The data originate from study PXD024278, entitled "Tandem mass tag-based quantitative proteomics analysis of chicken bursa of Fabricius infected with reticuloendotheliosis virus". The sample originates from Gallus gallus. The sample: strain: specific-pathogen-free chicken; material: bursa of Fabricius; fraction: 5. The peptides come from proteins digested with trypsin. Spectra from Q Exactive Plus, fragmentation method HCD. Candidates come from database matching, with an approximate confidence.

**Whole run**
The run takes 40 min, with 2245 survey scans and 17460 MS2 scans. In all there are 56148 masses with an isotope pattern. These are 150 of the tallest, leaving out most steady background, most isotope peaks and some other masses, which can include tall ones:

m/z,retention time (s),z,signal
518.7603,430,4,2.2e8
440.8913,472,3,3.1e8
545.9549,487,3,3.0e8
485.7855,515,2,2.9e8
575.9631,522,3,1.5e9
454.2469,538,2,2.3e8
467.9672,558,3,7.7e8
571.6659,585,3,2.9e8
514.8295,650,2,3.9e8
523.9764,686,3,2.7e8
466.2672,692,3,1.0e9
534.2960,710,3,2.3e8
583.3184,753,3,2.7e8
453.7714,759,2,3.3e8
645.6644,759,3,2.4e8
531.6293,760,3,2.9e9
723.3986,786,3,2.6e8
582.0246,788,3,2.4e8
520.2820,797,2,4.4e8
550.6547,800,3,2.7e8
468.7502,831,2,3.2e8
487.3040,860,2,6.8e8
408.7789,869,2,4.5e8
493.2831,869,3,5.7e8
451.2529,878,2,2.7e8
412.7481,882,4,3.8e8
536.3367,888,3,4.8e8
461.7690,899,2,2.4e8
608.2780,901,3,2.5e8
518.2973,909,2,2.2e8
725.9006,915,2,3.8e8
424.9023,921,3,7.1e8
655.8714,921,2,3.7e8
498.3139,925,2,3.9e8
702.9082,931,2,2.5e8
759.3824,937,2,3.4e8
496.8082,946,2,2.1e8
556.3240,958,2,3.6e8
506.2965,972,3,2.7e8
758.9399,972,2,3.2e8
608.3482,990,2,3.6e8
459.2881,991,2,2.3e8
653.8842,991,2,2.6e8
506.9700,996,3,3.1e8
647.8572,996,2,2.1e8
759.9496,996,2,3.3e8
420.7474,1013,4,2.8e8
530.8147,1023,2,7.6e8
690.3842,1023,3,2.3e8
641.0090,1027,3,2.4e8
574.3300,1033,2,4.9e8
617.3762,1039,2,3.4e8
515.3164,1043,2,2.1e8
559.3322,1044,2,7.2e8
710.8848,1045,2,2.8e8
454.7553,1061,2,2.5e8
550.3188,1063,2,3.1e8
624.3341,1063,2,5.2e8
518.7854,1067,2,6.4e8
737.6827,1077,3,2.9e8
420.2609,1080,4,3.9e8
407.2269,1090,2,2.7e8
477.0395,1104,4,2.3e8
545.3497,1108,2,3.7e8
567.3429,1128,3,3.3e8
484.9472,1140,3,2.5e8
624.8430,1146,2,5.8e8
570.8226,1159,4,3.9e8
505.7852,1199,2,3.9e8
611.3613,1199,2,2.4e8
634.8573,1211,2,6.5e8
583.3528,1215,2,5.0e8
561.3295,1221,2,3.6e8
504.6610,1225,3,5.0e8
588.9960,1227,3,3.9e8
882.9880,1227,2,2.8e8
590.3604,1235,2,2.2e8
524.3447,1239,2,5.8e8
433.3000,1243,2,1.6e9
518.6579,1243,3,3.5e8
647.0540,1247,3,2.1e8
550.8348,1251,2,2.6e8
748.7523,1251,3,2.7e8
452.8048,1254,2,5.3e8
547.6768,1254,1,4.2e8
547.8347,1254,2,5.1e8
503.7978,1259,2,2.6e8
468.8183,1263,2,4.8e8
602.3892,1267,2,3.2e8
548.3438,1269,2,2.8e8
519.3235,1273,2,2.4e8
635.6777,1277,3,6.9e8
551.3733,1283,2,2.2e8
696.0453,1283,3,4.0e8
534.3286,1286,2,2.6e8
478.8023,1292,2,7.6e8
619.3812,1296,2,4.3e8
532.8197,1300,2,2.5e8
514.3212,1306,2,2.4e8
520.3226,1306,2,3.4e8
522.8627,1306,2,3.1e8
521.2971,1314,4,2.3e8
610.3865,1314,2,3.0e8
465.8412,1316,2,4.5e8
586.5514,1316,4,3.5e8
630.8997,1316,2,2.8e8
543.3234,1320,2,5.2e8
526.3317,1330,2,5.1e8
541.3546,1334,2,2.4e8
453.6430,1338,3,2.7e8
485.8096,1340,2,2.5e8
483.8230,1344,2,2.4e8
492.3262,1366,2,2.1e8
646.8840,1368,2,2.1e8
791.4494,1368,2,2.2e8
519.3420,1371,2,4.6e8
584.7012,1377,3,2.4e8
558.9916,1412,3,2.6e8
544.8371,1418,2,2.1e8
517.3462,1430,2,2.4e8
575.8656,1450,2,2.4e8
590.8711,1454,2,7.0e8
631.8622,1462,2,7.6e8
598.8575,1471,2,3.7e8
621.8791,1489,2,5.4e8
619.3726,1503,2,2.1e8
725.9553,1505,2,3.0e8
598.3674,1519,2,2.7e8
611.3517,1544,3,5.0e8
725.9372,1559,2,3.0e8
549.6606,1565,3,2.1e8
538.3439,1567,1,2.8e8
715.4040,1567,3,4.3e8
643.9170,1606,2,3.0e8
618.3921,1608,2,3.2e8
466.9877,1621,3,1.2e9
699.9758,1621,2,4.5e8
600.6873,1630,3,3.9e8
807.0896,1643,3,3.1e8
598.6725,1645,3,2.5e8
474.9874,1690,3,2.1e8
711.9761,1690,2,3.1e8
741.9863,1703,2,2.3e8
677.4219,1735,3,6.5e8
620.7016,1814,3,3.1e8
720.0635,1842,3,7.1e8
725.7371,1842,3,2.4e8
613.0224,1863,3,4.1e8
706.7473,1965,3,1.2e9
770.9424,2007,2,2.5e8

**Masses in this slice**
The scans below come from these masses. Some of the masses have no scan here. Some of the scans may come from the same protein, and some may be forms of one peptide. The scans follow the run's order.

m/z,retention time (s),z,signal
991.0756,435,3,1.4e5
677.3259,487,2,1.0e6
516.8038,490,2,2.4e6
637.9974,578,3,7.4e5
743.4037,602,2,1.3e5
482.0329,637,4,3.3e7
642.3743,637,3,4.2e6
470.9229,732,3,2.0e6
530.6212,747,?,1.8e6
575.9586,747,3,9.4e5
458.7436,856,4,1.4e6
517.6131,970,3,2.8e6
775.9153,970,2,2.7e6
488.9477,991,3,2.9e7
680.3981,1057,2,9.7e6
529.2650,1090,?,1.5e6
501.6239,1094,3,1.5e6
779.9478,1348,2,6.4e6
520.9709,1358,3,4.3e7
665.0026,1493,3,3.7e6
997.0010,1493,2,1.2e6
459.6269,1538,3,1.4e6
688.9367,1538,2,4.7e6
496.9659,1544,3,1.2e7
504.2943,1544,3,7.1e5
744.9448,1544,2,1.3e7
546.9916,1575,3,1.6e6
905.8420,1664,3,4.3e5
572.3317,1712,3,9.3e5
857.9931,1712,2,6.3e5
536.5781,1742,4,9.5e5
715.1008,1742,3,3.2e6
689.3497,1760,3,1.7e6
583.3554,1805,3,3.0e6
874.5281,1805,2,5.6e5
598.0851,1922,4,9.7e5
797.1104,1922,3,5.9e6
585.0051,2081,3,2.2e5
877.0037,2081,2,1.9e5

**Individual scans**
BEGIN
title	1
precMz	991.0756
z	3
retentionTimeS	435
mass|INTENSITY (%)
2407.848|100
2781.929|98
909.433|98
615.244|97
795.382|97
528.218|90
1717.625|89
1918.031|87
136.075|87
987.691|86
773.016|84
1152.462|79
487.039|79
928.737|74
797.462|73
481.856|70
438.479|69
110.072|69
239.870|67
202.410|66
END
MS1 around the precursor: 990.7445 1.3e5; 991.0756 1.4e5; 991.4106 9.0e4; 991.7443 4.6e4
Suggested sequence: unidentified

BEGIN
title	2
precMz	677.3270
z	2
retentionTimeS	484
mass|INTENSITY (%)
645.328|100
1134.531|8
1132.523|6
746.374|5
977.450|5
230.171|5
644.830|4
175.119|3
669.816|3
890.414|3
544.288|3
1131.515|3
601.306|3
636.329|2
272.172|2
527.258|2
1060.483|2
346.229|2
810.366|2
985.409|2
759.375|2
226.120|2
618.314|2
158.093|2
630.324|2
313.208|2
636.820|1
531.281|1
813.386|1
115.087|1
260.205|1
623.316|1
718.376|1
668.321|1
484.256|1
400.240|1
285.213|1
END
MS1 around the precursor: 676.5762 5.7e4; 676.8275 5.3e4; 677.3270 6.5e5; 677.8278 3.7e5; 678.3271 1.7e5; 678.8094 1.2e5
Suggested sequence: (tmt)-M(ox)SMSQPQSGR (prob. 90%)
Peak annotations:
precursor-CH4SO++	645.33
b5-CH4SO	746.37
y9	977.45
tag ion	230.17
y1	175.12
y8	890.41
y5	544.29
y5-NH3	527.26
b5	810.37
y7	759.38
b4-CH4SO	618.31
y1-NH3	158.09
b3-CH4SO	531.28
precursor-H2O++	668.32
b2-CH4SO	400.24

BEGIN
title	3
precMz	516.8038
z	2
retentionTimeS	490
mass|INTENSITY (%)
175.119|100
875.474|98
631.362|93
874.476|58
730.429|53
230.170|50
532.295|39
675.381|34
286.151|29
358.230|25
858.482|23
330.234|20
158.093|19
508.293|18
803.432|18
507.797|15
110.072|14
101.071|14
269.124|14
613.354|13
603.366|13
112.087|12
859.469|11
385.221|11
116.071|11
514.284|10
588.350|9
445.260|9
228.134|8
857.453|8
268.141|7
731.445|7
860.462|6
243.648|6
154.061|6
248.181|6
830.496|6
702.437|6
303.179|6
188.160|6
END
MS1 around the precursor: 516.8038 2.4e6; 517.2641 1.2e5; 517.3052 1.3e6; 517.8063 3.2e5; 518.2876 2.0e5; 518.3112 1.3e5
Suggested sequence: (tmt)-QSSVVQR (prob. 99%)
Peak annotations:
y1	175.12
b4	631.36
b5	730.43
tag ion	230.17
b3	532.30
y6	675.38
y2-NH3	286.15
b1	358.23
b6	858.48
a1	330.23
y1-NH3	158.09
precursor-NH3++	508.29
precursor-H2O++	507.80
imm(Q)	101.07
b4-H2O	613.35
a4	603.37
imm(R-NH3)	112.09
y3-NH3	385.22
b3-H2O	514.28
y5	588.35
b2	445.26
internal VQ	228.13
a6	830.50
a5	702.44
y2	303.18

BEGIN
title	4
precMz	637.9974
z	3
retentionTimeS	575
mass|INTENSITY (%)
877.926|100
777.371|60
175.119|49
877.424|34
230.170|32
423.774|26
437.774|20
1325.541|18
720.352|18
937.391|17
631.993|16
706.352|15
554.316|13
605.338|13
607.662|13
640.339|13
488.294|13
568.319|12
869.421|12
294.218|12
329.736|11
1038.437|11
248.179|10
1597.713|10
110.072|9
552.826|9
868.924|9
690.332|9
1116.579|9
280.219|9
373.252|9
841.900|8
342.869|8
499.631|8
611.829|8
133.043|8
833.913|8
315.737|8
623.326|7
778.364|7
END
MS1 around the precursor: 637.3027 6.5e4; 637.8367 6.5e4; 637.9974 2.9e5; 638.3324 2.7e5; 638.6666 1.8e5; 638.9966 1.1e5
Suggested sequence: (tmt)-K(tmt)ASETC(cam)SGC(cam)NIAR (prob. 99%)
Peak annotations:
y7	777.37
y1	175.12
tag ion	230.17
b4++	437.77
y12	1325.54
b9++	720.35
y8	937.39
precursor-H2O+++	631.99
b8++	640.34
b5++	488.29
b6++	568.32
b12++	869.42
b1++	294.22
b2++	329.74
y9	1038.44
y6	690.33
b3++	373.25
b7++	611.83
imm(C(cam))	133.04
b11++	833.91

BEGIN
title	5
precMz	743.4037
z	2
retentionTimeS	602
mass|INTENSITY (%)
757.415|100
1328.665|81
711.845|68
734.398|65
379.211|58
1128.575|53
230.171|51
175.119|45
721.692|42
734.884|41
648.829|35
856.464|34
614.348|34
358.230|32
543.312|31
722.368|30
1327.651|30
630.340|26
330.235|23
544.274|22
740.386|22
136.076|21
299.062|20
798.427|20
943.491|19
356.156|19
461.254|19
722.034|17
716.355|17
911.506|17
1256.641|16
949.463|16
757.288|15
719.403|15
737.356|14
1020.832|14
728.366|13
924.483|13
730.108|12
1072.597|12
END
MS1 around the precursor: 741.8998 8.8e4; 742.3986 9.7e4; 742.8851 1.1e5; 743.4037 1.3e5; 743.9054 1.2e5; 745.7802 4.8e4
Suggested sequence: (tmt)-QGQSPALGAQGSR (prob. 70%)
Peak annotations:
precursor-H2O++	734.40
y12	1128.58
tag ion	230.17
y1	175.12
precursor-NH3++	734.88
y9	856.46
b1	358.23
b3	543.31
b4	630.34
a1	330.24
b6	798.43
y10	943.49
b7	911.51

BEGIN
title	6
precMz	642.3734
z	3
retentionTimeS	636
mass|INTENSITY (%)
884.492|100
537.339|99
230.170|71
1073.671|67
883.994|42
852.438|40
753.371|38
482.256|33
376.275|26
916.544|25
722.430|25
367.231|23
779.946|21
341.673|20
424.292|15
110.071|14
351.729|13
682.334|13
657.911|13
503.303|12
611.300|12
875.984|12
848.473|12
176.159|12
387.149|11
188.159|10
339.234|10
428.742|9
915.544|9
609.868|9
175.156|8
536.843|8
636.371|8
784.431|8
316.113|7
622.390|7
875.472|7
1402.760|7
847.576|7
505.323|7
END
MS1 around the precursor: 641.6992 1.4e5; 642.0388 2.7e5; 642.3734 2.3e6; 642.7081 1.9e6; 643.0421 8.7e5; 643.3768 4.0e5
Suggested sequence: (tmt)-HDEAAVPENK(tmt)K(tmt) (prob. 99%)
Peak annotations:
y5++	537.34
tag ion	230.17
y5	1073.67
b6	852.44
b5	753.37
b2	482.26
y1	376.28
y9++	722.43
b1	367.23
y10++	779.95
b4++	341.67
y3++	424.29
imm(H)	110.07
b4	682.33
y8++	657.91
b3	611.30
internal DEAA	387.15
a1	339.23
precursor-H2O+++	636.37
internal DEA	316.11
y7++	622.39
y3	847.58

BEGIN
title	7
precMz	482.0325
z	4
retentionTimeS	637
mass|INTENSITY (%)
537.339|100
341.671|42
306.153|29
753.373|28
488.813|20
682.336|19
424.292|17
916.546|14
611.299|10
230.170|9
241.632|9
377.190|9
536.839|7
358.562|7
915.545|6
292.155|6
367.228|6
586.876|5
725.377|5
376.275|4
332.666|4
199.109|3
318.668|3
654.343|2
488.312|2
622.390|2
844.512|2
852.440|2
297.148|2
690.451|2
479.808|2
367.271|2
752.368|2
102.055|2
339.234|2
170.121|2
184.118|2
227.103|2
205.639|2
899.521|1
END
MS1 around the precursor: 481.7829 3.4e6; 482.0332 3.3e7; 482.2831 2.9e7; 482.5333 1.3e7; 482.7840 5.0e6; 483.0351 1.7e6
Same neutral mass as scan 6, in a different charge state and at about the same time. Recurring here: scan 6's b4, b4++, b5, b6, y1, y3++, y5++ and y7++.
Suggested sequence: (tmt)-HDEAAVPENK(tmt)K(tmt) (prob. 99%)
Peak annotations:
y5++	537.34
b4++	341.67
b3++	306.15
b5	753.37
y4++	488.81
b4	682.34
y3++	424.29
b3	611.30
tag ion	230.17
b2++	241.63
b5++	377.19
y5+++	358.56
b1	367.23
y6++	586.88
a5	725.38
y1	376.28
b4-H2O++	332.67
internal PE-CO	199.11
a4	654.34
y7++	622.39
b6	852.44
b3-H2O++	297.15
y4-H2O++	479.81
y2++	367.27
imm(E)	102.06
a1	339.23
b1++	184.12
internal PE	227.10

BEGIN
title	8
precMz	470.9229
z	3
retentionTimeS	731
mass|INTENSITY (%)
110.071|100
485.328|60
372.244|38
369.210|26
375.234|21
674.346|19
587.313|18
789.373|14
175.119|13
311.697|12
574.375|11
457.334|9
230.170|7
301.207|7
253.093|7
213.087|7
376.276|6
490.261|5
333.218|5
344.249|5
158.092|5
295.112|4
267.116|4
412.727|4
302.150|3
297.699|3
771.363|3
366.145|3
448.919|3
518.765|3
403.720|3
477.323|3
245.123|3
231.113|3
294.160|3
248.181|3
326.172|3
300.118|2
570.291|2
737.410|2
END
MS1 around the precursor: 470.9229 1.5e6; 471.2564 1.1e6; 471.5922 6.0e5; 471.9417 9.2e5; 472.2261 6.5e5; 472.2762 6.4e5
Suggested sequence: (tmt)-AALHDSPDLSR (prob. 99%)
Peak annotations:
imm(H)	110.07
b3	485.33
b2	372.24
b5++	369.21
y3	375.23
y6	674.35
y5	587.31
y7	789.37
y1	175.12
b4++	311.70
a3	457.33
tag ion	230.17
b1	301.21
internal HD	253.09
internal PD	213.09
y4	490.26
a2	344.25
y1-NH3	158.09
b6++	412.73
y7-H2O	771.36
b8++	518.77
b6-H2O++	403.72
y2-NH3	245.12
y5++	294.16
internal PDL	326.17
internal DSP	300.12
y5-NH3	570.29
b5	737.41

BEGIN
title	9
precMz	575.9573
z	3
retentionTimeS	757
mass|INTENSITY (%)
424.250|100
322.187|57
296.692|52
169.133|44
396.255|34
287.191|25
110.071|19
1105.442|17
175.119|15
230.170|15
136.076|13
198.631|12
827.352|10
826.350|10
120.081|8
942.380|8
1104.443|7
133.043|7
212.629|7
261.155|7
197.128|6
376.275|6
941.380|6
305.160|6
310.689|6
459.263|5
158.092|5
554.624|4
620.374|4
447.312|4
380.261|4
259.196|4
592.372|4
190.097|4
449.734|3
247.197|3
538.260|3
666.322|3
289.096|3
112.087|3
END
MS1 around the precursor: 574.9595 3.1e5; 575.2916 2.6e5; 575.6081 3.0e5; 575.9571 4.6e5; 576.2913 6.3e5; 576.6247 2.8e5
Suggested sequence: (tmt)-GSPDC(cam)VGM(ox)AETK(tmt) (prob. 50%); or (tmt)-MRPVQETAM(ox)DFR (prob. 5%)
More than one peptide fits the precursor and some of the fragments.
Peak annotations, assuming the first:
b1	287.19
tag ion	230.17
imm(C(cam))	133.04
y1	376.28
precursor-CH4SO+++	554.62
a1	259.20

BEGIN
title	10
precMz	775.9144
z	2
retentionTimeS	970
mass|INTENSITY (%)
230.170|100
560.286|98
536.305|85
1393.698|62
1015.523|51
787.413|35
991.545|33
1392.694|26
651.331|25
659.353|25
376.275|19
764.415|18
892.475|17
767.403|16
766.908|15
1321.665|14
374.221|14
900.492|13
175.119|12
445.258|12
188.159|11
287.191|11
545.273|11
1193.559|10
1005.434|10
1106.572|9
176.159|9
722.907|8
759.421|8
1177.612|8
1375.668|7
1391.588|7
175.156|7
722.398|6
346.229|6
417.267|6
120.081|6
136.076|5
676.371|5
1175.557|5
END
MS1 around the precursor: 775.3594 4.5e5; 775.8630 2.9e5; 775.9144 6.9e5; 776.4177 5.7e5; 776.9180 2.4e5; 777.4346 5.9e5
Suggested sequence: (tmt)-GSADVQLDC(cam)K(tmt) (prob. 99%)
Peak annotations:
tag ion	230.17
b4	560.29
y2	536.31
b8	1015.52
b6	787.41
y6	991.55
y3	651.33
b5	659.35
y1	376.28
y4	764.42
y5	892.48
precursor-NH3++	767.40
precursor-H2O++	766.91
b2	374.22
b7	900.49
b3	445.26
b1	287.19
y7-NH3++	545.27
y7	1106.57
a6	759.42
y8	1177.61
a2	346.23
a3	417.27
b9	1175.56

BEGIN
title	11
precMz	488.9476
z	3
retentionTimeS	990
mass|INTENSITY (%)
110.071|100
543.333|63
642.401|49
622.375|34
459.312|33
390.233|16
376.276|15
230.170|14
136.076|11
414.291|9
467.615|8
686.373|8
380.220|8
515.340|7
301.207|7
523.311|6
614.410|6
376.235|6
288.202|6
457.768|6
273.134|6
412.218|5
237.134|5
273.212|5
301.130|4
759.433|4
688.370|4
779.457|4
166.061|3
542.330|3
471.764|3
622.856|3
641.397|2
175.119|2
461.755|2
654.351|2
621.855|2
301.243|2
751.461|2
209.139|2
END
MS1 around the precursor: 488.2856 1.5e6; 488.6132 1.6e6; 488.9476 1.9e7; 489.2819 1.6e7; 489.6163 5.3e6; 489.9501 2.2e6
Suggested sequence: (tmt)-ALEVHYM(ox)K(tmt) (prob. 99%)
Peak annotations:
imm(H)	110.07
b3	543.33
b4	642.40
y3-CH4SO	622.38
y2-CH4SO	459.31
b5++	390.23
y1	376.28
tag ion	230.17
imm(Y)	136.08
b2	414.29
precursor-CH4SO+++	467.62
y3	686.37
y4-CH4SO++	380.22
a3	515.34
b1	301.21
y2	523.31
a4	614.41
internal HY-CO	273.13
y4++	412.22
internal VH	237.13
a1	273.21
internal HY	301.13
y4-CH4SO	759.43
b5	779.46
b6++	471.76
y5++	461.76
a5	751.46
internal VH-CO	209.14

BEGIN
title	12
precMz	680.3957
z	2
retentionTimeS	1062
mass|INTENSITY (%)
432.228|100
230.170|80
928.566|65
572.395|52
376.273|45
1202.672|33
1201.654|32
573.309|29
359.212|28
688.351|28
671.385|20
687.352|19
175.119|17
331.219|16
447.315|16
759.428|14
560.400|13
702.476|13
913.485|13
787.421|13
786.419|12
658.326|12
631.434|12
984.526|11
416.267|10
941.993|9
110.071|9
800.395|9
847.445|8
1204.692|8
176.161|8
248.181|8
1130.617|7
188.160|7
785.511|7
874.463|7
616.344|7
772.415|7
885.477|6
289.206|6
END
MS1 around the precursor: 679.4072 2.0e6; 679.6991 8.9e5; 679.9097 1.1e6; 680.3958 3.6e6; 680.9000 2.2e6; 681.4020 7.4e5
Suggested sequence: (tmt)-SDPEAALAK(tmt) (prob. 99%)
Peak annotations:
b2	432.23
tag ion	230.17
y7	928.57
y1	376.27
precursor-H2O++	671.39
y2	447.32
y3	560.40
y5	702.48
b7	913.49
b4	658.33
y4	631.43
b8	984.53
y6++	416.27
b6	800.40
a1	289.21

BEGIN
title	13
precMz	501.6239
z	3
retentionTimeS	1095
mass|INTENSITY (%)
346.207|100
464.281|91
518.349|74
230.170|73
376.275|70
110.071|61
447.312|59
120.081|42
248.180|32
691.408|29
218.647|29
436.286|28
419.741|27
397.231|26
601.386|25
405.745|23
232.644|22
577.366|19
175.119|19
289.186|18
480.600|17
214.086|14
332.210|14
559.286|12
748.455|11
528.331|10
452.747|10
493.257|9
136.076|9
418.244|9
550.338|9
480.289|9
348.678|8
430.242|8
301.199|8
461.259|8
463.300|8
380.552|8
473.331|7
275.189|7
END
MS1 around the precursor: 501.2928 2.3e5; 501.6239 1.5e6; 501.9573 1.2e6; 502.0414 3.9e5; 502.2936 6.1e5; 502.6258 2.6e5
Suggested sequence: (tmt)-PHINFM(ox)AAK(tmt) (prob. 99%)
Peak annotations:
b4++	346.21
b2	464.28
y3	518.35
tag ion	230.17
y1	376.28
imm(H)	110.07
y2	447.31
imm(F)	120.08
b4	691.41
a2	436.29
b5++	419.74
y4-CH4SO	601.39
b2++	232.64
b3	577.37
b3++	289.19
y5-CH4SO	748.46
b6++	493.26
precursor-CH4SO+++	480.29

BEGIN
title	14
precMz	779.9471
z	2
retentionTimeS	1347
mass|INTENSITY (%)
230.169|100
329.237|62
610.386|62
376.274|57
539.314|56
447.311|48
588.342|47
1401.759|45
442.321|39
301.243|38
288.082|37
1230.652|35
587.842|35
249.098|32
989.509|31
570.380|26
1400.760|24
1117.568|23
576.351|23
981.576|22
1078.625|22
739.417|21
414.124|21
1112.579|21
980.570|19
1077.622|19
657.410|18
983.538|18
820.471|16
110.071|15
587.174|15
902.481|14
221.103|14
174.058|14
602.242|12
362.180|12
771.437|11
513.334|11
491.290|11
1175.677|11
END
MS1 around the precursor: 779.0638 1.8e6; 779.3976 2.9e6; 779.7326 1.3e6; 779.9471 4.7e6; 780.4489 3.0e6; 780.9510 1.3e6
Suggested sequence: (tmt)-VLQSYYEAK(tmt) (prob. 99%)
Peak annotations:
tag ion	230.17
b1	329.24
y1	376.27
y2	447.31
b2	442.32
a1	301.24
y8	1230.65
y6	989.51
b3	570.38
y7	1117.57
y3	576.35
y4	739.42
b7	1112.58
b4	657.41
b6	983.54
b5	820.47
y5	902.48
precursor-NH3++	771.44

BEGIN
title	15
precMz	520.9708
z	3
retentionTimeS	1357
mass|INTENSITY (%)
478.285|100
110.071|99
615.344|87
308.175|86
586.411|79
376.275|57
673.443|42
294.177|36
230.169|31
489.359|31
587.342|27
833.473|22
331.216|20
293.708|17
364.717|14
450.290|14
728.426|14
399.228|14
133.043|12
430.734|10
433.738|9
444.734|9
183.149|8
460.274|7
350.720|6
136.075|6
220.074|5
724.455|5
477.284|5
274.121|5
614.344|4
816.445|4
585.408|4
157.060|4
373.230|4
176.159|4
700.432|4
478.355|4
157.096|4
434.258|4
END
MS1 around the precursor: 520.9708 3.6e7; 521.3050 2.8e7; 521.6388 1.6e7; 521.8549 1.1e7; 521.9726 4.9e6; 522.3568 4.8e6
Suggested sequence: (tmt)-TFHLC(cam)SPLK(tmt) (prob. 99%)
Peak annotations:
b2	478.29
imm(H)	110.07
b3	615.34
b3++	308.18
y3	586.41
y1	376.28
y4	673.44
tag ion	230.17
y2	489.36
y5	833.47
b1	331.22
y3++	293.71
b4++	364.72
a2	450.29
b4	728.43
imm(C(cam))	133.04
b5++	444.73
b2-H2O	460.27
internal LC(cam)	274.12
y5-NH3	816.45
a4	700.43

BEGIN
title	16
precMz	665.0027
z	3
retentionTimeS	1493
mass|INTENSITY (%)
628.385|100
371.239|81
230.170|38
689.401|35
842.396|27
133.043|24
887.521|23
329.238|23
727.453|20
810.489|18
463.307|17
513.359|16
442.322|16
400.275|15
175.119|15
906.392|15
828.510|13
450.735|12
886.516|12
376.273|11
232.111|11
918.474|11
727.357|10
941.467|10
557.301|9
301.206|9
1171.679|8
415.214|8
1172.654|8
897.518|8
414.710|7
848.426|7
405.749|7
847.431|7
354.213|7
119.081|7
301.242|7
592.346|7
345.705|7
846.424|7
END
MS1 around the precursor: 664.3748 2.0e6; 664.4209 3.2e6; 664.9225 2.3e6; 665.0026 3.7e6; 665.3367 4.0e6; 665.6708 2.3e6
Suggested sequence: (tmt)-AVLDVTC(cam)VDSM(ox)ADPVR (prob. 99%)
Peak annotations:
b4	628.39
y3	371.24
tag ion	230.17
y8-CH4SO	842.40
imm(C(cam))	133.04
b5	727.45
b6-H2O	810.49
b3	513.36
b2	400.28
y1	175.12
y8	906.39
y9-CH4SO	941.47
y5	557.30
b1	301.21
y3-NH3	354.21

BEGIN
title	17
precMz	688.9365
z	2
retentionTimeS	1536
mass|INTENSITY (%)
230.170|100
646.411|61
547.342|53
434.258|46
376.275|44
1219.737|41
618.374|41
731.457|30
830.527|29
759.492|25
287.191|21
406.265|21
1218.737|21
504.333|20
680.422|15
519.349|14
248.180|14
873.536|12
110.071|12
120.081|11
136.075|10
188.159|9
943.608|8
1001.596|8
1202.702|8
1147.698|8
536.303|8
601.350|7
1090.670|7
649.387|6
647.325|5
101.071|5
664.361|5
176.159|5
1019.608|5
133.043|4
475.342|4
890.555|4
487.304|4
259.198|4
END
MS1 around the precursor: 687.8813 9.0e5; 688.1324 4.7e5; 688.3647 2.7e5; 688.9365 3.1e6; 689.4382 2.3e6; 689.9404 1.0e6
Suggested sequence: (tmt)-GFIVINQK(tmt) (prob. 99%)
Peak annotations:
tag ion	230.17
b4	646.41
b3	547.34
b2	434.26
y1	376.28
y3	618.37
y4	731.46
y5	830.53
b5	759.49
b1	287.19
a2	406.27
y2	504.33
precursor-NH3++	680.42
a3	519.35
b6	873.54
imm(F)	120.08
y6	943.61
b7	1001.60
y3-NH3	601.35
y7	1090.67
imm(Q)	101.07
y2-NH3	487.30
a1	259.20

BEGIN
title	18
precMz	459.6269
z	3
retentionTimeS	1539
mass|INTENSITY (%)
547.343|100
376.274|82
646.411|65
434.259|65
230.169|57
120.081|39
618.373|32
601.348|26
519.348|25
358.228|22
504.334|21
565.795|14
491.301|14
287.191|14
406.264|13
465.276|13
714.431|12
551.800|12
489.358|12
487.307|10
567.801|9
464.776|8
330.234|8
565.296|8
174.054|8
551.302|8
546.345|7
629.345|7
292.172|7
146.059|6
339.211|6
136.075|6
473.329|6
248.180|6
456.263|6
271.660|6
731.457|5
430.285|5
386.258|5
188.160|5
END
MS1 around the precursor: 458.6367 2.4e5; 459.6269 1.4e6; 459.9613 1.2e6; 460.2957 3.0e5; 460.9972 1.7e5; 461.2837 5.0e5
The same neutral mass as scan 17, in a different charge state and at about the same time. Shared peaks include that scan's b1, b2, b3, b4, y1, y2, y3 and y4.
Suggested sequence: (tmt)-GFIVINQK(tmt) (prob. 99%)
Peak annotations:
b3	547.34
y1	376.27
b4	646.41
b2	434.26
tag ion	230.17
imm(F)	120.08
y3	618.37
y3-NH3	601.35
a3	519.35
y2	504.33
b1	287.19
a2	406.26
y4-NH3	714.43
y2-NH3	487.31
y4	731.46

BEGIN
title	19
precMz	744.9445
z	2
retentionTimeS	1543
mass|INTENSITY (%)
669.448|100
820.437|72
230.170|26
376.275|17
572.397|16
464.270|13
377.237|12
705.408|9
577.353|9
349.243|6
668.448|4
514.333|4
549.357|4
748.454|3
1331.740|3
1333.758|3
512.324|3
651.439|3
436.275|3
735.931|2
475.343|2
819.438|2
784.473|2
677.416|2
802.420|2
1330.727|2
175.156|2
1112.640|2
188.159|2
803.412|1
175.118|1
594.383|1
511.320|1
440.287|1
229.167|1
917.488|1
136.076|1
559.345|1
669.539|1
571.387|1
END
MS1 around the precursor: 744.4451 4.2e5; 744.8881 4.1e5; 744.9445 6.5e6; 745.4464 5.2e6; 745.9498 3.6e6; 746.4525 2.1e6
Suggested sequence: (tmt)-FSLQDPPVK(tmt) (prob. 99%)
Peak annotations:
y4	669.45
b5	820.44
tag ion	230.17
y1	376.28
y3	572.40
b2	464.27
b1	377.24
b4	705.41
b3	577.35
a1	349.24
a3	549.36
y4-H2O	651.44
a2	436.28
precursor-H2O++	735.93
y2	475.34
y5	784.47
a4	677.42
b5-H2O	802.42
y8	1112.64
b5-NH3	803.41
b6	917.49
b3-H2O	559.35

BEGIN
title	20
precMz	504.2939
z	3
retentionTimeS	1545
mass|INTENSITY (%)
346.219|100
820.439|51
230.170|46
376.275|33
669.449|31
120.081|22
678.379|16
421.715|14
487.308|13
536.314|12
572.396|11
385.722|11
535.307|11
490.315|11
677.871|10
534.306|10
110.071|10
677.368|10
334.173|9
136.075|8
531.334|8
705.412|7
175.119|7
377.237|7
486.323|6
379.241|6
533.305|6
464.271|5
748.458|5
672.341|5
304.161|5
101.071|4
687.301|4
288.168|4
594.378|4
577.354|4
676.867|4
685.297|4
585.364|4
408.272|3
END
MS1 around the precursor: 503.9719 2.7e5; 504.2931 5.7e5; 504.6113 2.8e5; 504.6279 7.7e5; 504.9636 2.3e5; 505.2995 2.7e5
Relative to scan 19, the neutral mass is about 21.99 Da heavier. The peaks in common include that scan's b1, b2, b3, b4, y1, y3 and y4.
Suggested sequence: (tmt)-FSLQDPPVK(tmt) with a sodium ion in place of a proton (+21.982 Da); the site is not settled (prob. 90%)
Peak annotations:
tag ion	230.17
y1	376.28
y4	669.45
imm(F)	120.08
y3	572.40
b4	705.41
b1	377.24
b2	464.27
imm(Q)	101.07
b3	577.35

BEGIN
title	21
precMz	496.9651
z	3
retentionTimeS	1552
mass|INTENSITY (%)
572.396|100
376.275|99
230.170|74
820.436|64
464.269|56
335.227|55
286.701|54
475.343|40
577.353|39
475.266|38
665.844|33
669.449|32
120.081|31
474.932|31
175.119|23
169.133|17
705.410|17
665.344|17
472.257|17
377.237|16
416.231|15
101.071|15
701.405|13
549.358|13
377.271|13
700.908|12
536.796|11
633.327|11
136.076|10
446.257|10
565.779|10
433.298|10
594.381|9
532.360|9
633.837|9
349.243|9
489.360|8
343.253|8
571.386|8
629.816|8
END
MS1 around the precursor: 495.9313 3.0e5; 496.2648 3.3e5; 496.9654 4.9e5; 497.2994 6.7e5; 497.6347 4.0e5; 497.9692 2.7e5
The same neutral mass as scan 19, in a different charge state and at about the same time. The peaks in common include that scan's b2, b3, b4, b5, y1, y2, y3 and y4.
Suggested sequence: (tmt)-FSLQDPPVK(tmt) (prob. 99%)
Peak annotations:
y3	572.40
y1	376.28
tag ion	230.17
b5	820.44
b2	464.27
y4++	335.23
y3++	286.70
y2	475.34
b3	577.35
y4	669.45
imm(F)	120.08
b4	705.41
b1	377.24
imm(Q)	101.07
a3	549.36
b2-H2O	446.26
a1	349.24

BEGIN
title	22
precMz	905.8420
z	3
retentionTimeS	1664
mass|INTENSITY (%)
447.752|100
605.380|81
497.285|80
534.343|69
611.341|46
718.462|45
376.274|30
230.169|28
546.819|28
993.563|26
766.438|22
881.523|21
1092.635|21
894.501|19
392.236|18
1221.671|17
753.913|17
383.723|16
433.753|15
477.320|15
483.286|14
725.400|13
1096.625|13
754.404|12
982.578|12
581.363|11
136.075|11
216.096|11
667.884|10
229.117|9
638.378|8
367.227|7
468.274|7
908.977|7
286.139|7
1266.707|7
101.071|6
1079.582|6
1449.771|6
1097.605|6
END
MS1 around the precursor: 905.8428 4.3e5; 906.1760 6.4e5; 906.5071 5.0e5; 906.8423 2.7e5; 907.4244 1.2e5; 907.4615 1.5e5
Suggested sequence: (tmt)-HTLGQQVVEIDGLNTYIAGTK(tmt) (prob. 99%)
Peak annotations:
b6++	447.75
y4	605.38
b7++	497.29
y3	534.34
b9++	611.34
y5	718.46
y1	376.27
tag ion	230.17
b8++	546.82
b7	993.56
b5	766.44
y6	881.52
b8	1092.64
b6	894.50
b9	1221.67
b12++	753.91
b5++	383.72
y2	477.32
b11++	725.40
y8	1096.63
y7	982.58
b3	581.36
imm(Y)	136.08
internal NT	216.10
b10++	667.88
internal VE	229.12
b4	638.38
b1	367.23
b2	468.27
b15-H2O++	908.98
internal IDG	286.14
y10	1266.71
imm(Q)	101.07
y8-NH3	1079.58
b11	1449.77

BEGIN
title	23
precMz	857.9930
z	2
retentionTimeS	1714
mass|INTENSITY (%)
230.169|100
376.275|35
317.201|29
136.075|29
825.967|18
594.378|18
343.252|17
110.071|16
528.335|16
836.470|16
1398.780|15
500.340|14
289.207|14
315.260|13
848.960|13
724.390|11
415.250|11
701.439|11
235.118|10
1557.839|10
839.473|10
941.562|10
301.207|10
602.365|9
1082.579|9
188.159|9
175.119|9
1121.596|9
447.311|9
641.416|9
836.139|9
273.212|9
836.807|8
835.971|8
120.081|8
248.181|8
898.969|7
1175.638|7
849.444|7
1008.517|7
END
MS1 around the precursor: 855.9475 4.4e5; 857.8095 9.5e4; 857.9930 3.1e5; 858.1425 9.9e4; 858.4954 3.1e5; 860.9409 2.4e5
Suggested sequence: (tmt)-SPTSTASFIFAK(tmt) (prob. 99%)
Peak annotations:
tag ion	230.17
y1	376.28
b1	317.20
y3	594.38
y11	1398.78
a1	289.21
y6	941.56
b9	1121.60
y2	447.31
imm(F)	120.08
b8	1008.52

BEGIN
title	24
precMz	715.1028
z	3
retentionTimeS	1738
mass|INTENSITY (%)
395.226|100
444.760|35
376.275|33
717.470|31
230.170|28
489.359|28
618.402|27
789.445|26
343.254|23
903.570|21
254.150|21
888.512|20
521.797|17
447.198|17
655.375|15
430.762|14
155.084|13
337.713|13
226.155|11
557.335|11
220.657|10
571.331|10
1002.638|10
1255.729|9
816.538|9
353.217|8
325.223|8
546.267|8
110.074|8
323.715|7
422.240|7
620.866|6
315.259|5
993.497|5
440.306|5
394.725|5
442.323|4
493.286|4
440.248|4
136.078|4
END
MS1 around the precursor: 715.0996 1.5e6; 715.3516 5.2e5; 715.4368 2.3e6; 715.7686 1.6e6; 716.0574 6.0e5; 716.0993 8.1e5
Suggested sequence: (tmt)-LPPHDVPGVVSVVELK(tmt) (prob. 99%)
Peak annotations:
b5++	395.23
b6++	444.76
y1	376.28
y4	717.47
tag ion	230.17
y2	489.36
y3	618.40
b5	789.45
b1	343.25
y6	903.57
internal VPG	254.15
b6	888.51
b8++	521.80
internal PPHD	447.20
b11-H2O++	655.38
b4++	337.71
b9++	571.33
y7	1002.64
y5	816.54
internal VPGV	353.22
internal PPHDV	546.27
b10++	620.87
a1	315.26
b2	440.31
b7++	493.29
internal PGVVS	440.25

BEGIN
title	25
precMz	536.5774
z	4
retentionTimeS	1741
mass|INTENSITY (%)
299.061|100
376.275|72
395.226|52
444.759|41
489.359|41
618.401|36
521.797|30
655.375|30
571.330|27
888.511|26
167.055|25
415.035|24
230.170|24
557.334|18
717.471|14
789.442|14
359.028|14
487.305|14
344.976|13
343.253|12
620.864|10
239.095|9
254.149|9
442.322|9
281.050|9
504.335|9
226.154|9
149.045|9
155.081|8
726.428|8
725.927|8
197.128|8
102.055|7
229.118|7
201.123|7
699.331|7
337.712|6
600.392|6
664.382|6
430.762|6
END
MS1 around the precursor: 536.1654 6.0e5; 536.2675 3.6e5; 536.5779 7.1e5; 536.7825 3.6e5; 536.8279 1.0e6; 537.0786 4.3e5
The same neutral mass as scan 24, at another charge and at about the same time. Shared peaks include that scan's b6++, b8++, b9++, b10++, y1, y2, y3 and y4.
Suggested sequence: (tmt)-LPPHDVPGVVSVVELK(tmt) (prob. 99%)
Peak annotations:
y1	376.28
b5++	395.23
b6++	444.76
y2	489.36
y3	618.40
b8++	521.80
b11-H2O++	655.38
b9++	571.33
b6	888.51
tag ion	230.17
y4	717.47
b5	789.44
b1	343.25
b10++	620.86
internal VPG	254.15
internal PG	155.08
internal VP	197.13
imm(E)	102.06
internal VE	229.12
internal VE-CO	201.12
b4++	337.71
y3-H2O	600.39
b11++	664.38

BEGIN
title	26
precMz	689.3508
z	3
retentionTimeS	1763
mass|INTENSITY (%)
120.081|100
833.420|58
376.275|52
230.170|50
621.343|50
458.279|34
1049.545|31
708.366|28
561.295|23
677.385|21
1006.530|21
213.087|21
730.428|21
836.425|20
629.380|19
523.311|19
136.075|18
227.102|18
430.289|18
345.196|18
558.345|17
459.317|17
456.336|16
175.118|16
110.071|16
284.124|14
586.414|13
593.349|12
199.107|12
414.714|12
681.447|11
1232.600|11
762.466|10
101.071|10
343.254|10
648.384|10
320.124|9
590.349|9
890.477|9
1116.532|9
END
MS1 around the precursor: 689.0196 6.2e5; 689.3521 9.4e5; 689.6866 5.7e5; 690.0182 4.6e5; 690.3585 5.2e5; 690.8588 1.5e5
Suggested sequence: (tmt)-DLYPDPEGLQFGESLR with an M+1 precursor (prob. 99%)
Peak annotations:
imm(F)	120.08
b5	833.42
tag ion	230.17
b3	621.34
b2	458.28
y6	708.37
y5	561.30
y9	1006.53
internal PD	213.09
y7	836.43
imm(Y)	136.08
internal PE	227.10
a2	430.29
b1	345.20
y1	175.12
internal PEG	284.12
a3	593.35
internal PE-CO	199.11
imm(Q)	101.07
b8	1116.53

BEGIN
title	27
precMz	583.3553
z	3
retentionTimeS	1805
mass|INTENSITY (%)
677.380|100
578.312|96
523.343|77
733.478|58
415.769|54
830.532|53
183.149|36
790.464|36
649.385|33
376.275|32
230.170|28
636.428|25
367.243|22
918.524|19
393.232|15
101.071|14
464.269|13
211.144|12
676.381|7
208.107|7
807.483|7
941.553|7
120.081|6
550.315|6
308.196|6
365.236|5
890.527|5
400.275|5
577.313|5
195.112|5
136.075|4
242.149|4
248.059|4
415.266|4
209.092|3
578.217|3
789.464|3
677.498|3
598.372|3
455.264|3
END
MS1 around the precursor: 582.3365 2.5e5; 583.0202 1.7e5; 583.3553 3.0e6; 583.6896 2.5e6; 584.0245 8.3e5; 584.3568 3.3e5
Suggested sequence: (tmt)-YANVIQPPIFK(tmt) (prob. 99%)
Peak annotations:
b4	677.38
b3	578.31
y2	523.34
y4	733.48
y5++	415.77
y5	830.53
internal PI-CO	183.15
b5	790.46
a4	649.39
y1	376.28
tag ion	230.17
y3	636.43
y4++	367.24
b6	918.52
b1	393.23
imm(Q)	101.07
b2	464.27
internal PI	211.14
imm(F)	120.08
a3	550.32
internal PPI	308.20
a1	365.24
a6	890.53
internal PP	195.11
imm(Y)	136.08
internal IQ	242.15
internal PPIF	455.26

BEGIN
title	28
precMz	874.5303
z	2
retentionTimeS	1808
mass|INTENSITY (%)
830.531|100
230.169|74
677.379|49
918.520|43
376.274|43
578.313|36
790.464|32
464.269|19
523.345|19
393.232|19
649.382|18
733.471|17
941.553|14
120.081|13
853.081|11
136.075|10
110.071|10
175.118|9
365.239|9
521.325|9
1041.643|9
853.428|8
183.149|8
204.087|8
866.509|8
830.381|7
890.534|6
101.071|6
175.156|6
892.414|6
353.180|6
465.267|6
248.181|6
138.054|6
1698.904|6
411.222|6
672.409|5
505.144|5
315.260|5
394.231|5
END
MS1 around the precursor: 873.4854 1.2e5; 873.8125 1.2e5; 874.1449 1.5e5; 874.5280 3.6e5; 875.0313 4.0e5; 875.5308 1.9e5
Same neutral mass as scan 27, in a different charge state and at about the same time. Shared peaks include that scan's b3, b4, b5, b6, y1, y2, y4 and y5.
Suggested sequence: (tmt)-YANVIQPPIFK(tmt) (prob. 99%)
Peak annotations:
y5	830.53
tag ion	230.17
b4	677.38
b6	918.52
y1	376.27
b3	578.31
b5	790.46
b2	464.27
y2	523.35
b1	393.23
a4	649.38
y4	733.47
y6-NH3	941.55
imm(F)	120.08
imm(Y)	136.08
a1	365.24
imm(Q)	101.07

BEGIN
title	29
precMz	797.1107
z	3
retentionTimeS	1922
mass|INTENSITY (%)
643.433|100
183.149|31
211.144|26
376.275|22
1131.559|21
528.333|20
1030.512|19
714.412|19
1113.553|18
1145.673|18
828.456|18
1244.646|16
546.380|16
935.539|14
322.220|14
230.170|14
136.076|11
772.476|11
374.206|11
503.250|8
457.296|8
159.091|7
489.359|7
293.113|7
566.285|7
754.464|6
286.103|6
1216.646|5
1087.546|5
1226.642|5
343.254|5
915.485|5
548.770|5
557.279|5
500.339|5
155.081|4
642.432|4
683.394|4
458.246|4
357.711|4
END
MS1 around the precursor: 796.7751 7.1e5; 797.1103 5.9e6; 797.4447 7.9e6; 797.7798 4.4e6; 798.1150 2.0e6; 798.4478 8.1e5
Suggested sequence: (tmt)-INAWNSDTLPIYEPGLK(tmt) (prob. 99%)
Peak annotations:
y4	643.43
internal LP-CO	183.15
internal LP	211.14
y1	376.28
b8	1131.56
b3	528.33
b7	1030.51
b4	714.41
b8-H2O	1113.55
y8	1145.67
b5	828.46
b9	1244.65
y3	546.38
y6	935.54
y4++	322.22
tag ion	230.17
imm(Y)	136.08
y5	772.48
internal PIY	374.21
internal PIYE	503.25
b2	457.30
imm(W)	159.09
y2	489.36
internal YE	293.11
y5-H2O	754.46
a9	1216.65
b9-H2O	1226.64
b1	343.25
b6	915.49
a3	500.34
internal PG	155.08

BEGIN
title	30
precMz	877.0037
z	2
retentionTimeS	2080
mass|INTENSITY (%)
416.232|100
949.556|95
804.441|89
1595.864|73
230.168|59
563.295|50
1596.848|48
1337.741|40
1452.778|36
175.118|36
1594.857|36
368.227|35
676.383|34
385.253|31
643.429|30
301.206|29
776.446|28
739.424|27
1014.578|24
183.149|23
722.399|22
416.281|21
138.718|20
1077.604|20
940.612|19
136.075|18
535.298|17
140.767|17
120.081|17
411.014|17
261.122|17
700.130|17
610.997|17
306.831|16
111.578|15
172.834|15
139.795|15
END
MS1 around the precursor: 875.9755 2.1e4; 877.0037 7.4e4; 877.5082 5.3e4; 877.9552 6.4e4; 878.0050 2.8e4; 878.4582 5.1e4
Suggested sequence: (tmt)-ADFLQPLPAWPIR (prob. 99%)
Peak annotations:
b2	416.23
y8	949.56
b5	804.44
tag ion	230.17
b3	563.30
y12	1452.78
y1	175.12
y3-NH3	368.23
b4	676.38
y3	385.25
b1	301.21
a5	776.45
y6	739.42
b7	1014.58
y6-NH3	722.40
y9	1077.60
a3	535.30
imm(F)	120.08

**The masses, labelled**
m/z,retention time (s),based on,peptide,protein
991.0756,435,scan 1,unlabelled,-
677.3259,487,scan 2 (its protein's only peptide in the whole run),(tmt)-M(ox)SMSQPQSGR,LMCD1 (rests on one peptide)
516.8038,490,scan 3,(tmt)-QSSVVQR,NUP160
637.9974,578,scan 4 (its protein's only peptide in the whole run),(tmt)-K(tmt)ASETC(cam)SGC(cam)NIAR,CBFA2T2 (rests on one peptide)
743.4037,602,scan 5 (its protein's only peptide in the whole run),(tmt)-QGQSPALGAQGSR (uncertain),"LAMB3, if the peptide is right (rests on one peptide)"
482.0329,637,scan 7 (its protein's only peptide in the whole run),(tmt)-HDEAAVPENK(tmt)K(tmt),C11orf58 (rests on one peptide)
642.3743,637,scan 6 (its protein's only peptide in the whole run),(tmt)-HDEAAVPENK(tmt)K(tmt),C11orf58 (rests on one peptide)
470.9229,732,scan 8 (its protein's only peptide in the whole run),(tmt)-AALHDSPDLSR,ITPKA (rests on one peptide)
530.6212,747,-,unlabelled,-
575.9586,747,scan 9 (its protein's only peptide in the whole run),(tmt)-GSPDC(cam)VGM(ox)AETK(tmt) (uncertain),"STIM2, if the peptide is right (rests on one peptide)"
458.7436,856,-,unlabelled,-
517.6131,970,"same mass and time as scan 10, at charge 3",(tmt)-GSADVQLDC(cam)K(tmt),AMDHD2
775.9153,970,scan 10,(tmt)-GSADVQLDC(cam)K(tmt),AMDHD2
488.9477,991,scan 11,(tmt)-ALEVHYM(ox)K(tmt),PRCP
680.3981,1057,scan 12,(tmt)-SDPEAALAK(tmt),UTP14A
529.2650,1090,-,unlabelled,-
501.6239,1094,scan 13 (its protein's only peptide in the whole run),(tmt)-PHINFM(ox)AAK(tmt),IDE (rests on one peptide)
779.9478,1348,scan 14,(tmt)-VLQSYYEAK(tmt),UTP14A
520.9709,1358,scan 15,(tmt)-TFHLC(cam)SPLK(tmt),PRCP
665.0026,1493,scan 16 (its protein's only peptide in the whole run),(tmt)-AVLDVTC(cam)VDSM(ox)ADPVR,CATHL1 (or a close relative) (rests on one peptide)
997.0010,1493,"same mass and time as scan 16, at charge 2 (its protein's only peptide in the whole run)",(tmt)-AVLDVTC(cam)VDSM(ox)ADPVR,CATHL1 (or a close relative) (rests on one peptide)
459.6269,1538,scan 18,(tmt)-GFIVINQK(tmt),CCT6
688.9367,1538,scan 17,(tmt)-GFIVINQK(tmt),CCT6
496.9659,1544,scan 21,(tmt)-FSLQDPPVK(tmt),UGDH
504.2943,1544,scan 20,(tmt)-FSLQDPPVK(tmt) + a sodium ion in place of a proton (+21.982 Da) (site open),UGDH
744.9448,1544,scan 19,(tmt)-FSLQDPPVK(tmt),UGDH
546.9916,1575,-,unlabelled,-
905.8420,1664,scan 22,(tmt)-HTLGQQVVEIDGLNTYIAGTK(tmt),AMDHD2
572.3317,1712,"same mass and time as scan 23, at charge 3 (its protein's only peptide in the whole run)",(tmt)-SPTSTASFIFAK(tmt),NHS like 3 (A0A8V0Z2N9) (rests on one peptide)
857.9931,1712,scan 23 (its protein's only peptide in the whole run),(tmt)-SPTSTASFIFAK(tmt),NHS like 3 (A0A8V0Z2N9) (rests on one peptide)
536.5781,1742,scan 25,(tmt)-LPPHDVPGVVSVVELK(tmt),NUP160
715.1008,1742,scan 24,(tmt)-LPPHDVPGVVSVVELK(tmt),NUP160
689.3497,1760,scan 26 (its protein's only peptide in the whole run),(tmt)-DLYPDPEGLQFGESLR with an M+1 precursor,CUPIN1B (rests on one peptide)
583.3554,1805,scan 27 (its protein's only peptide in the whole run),(tmt)-YANVIQPPIFK(tmt),NUP42 (rests on one peptide)
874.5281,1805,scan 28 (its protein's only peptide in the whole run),(tmt)-YANVIQPPIFK(tmt),NUP42 (rests on one peptide)
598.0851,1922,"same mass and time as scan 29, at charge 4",(tmt)-INAWNSDTLPIYEPGLK(tmt),UGDH
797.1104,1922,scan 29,(tmt)-INAWNSDTLPIYEPGLK(tmt),UGDH
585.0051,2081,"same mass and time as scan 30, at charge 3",(tmt)-ADFLQPLPAWPIR,PRCP
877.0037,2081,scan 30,(tmt)-ADFLQPLPAWPIR,PRCP

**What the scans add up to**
- Scans 3, 24 and 25: 2 peptides of Nucleoporin 160 (NUP160, A0A8V0ZYG0). These scans cover residues 206-228 of its 1365 residues.
- Scans 10 and 22: 2 peptides of N-acetylglucosamine-6-phosphate deacetylase (AMDHD2, F1P5J8). These scans cover residues 50-59 and 306-326 of its 409 residues.
- Scans 11, 15 and 30: 3 peptides of Lysosomal Pro-X carboxypeptidase (PRCP, A0A1D5PVG8). These scans cover residues 250-258, 286-298 and 466-473 of its 483 residues.
- Scans 12 and 14: 2 peptides of UTP14A small subunit processome component (UTP14A, A0A8V0YPS6). These scans cover residues 247-255 and 289-297 of its 783 residues.
- Scans 19, 20, 21 and 29: 2 peptides of UDP-glucose 6-dehydrogenase (UGDH, Q5F3T9). These scans cover residues 42-58 and 482-490 of its 494 residues.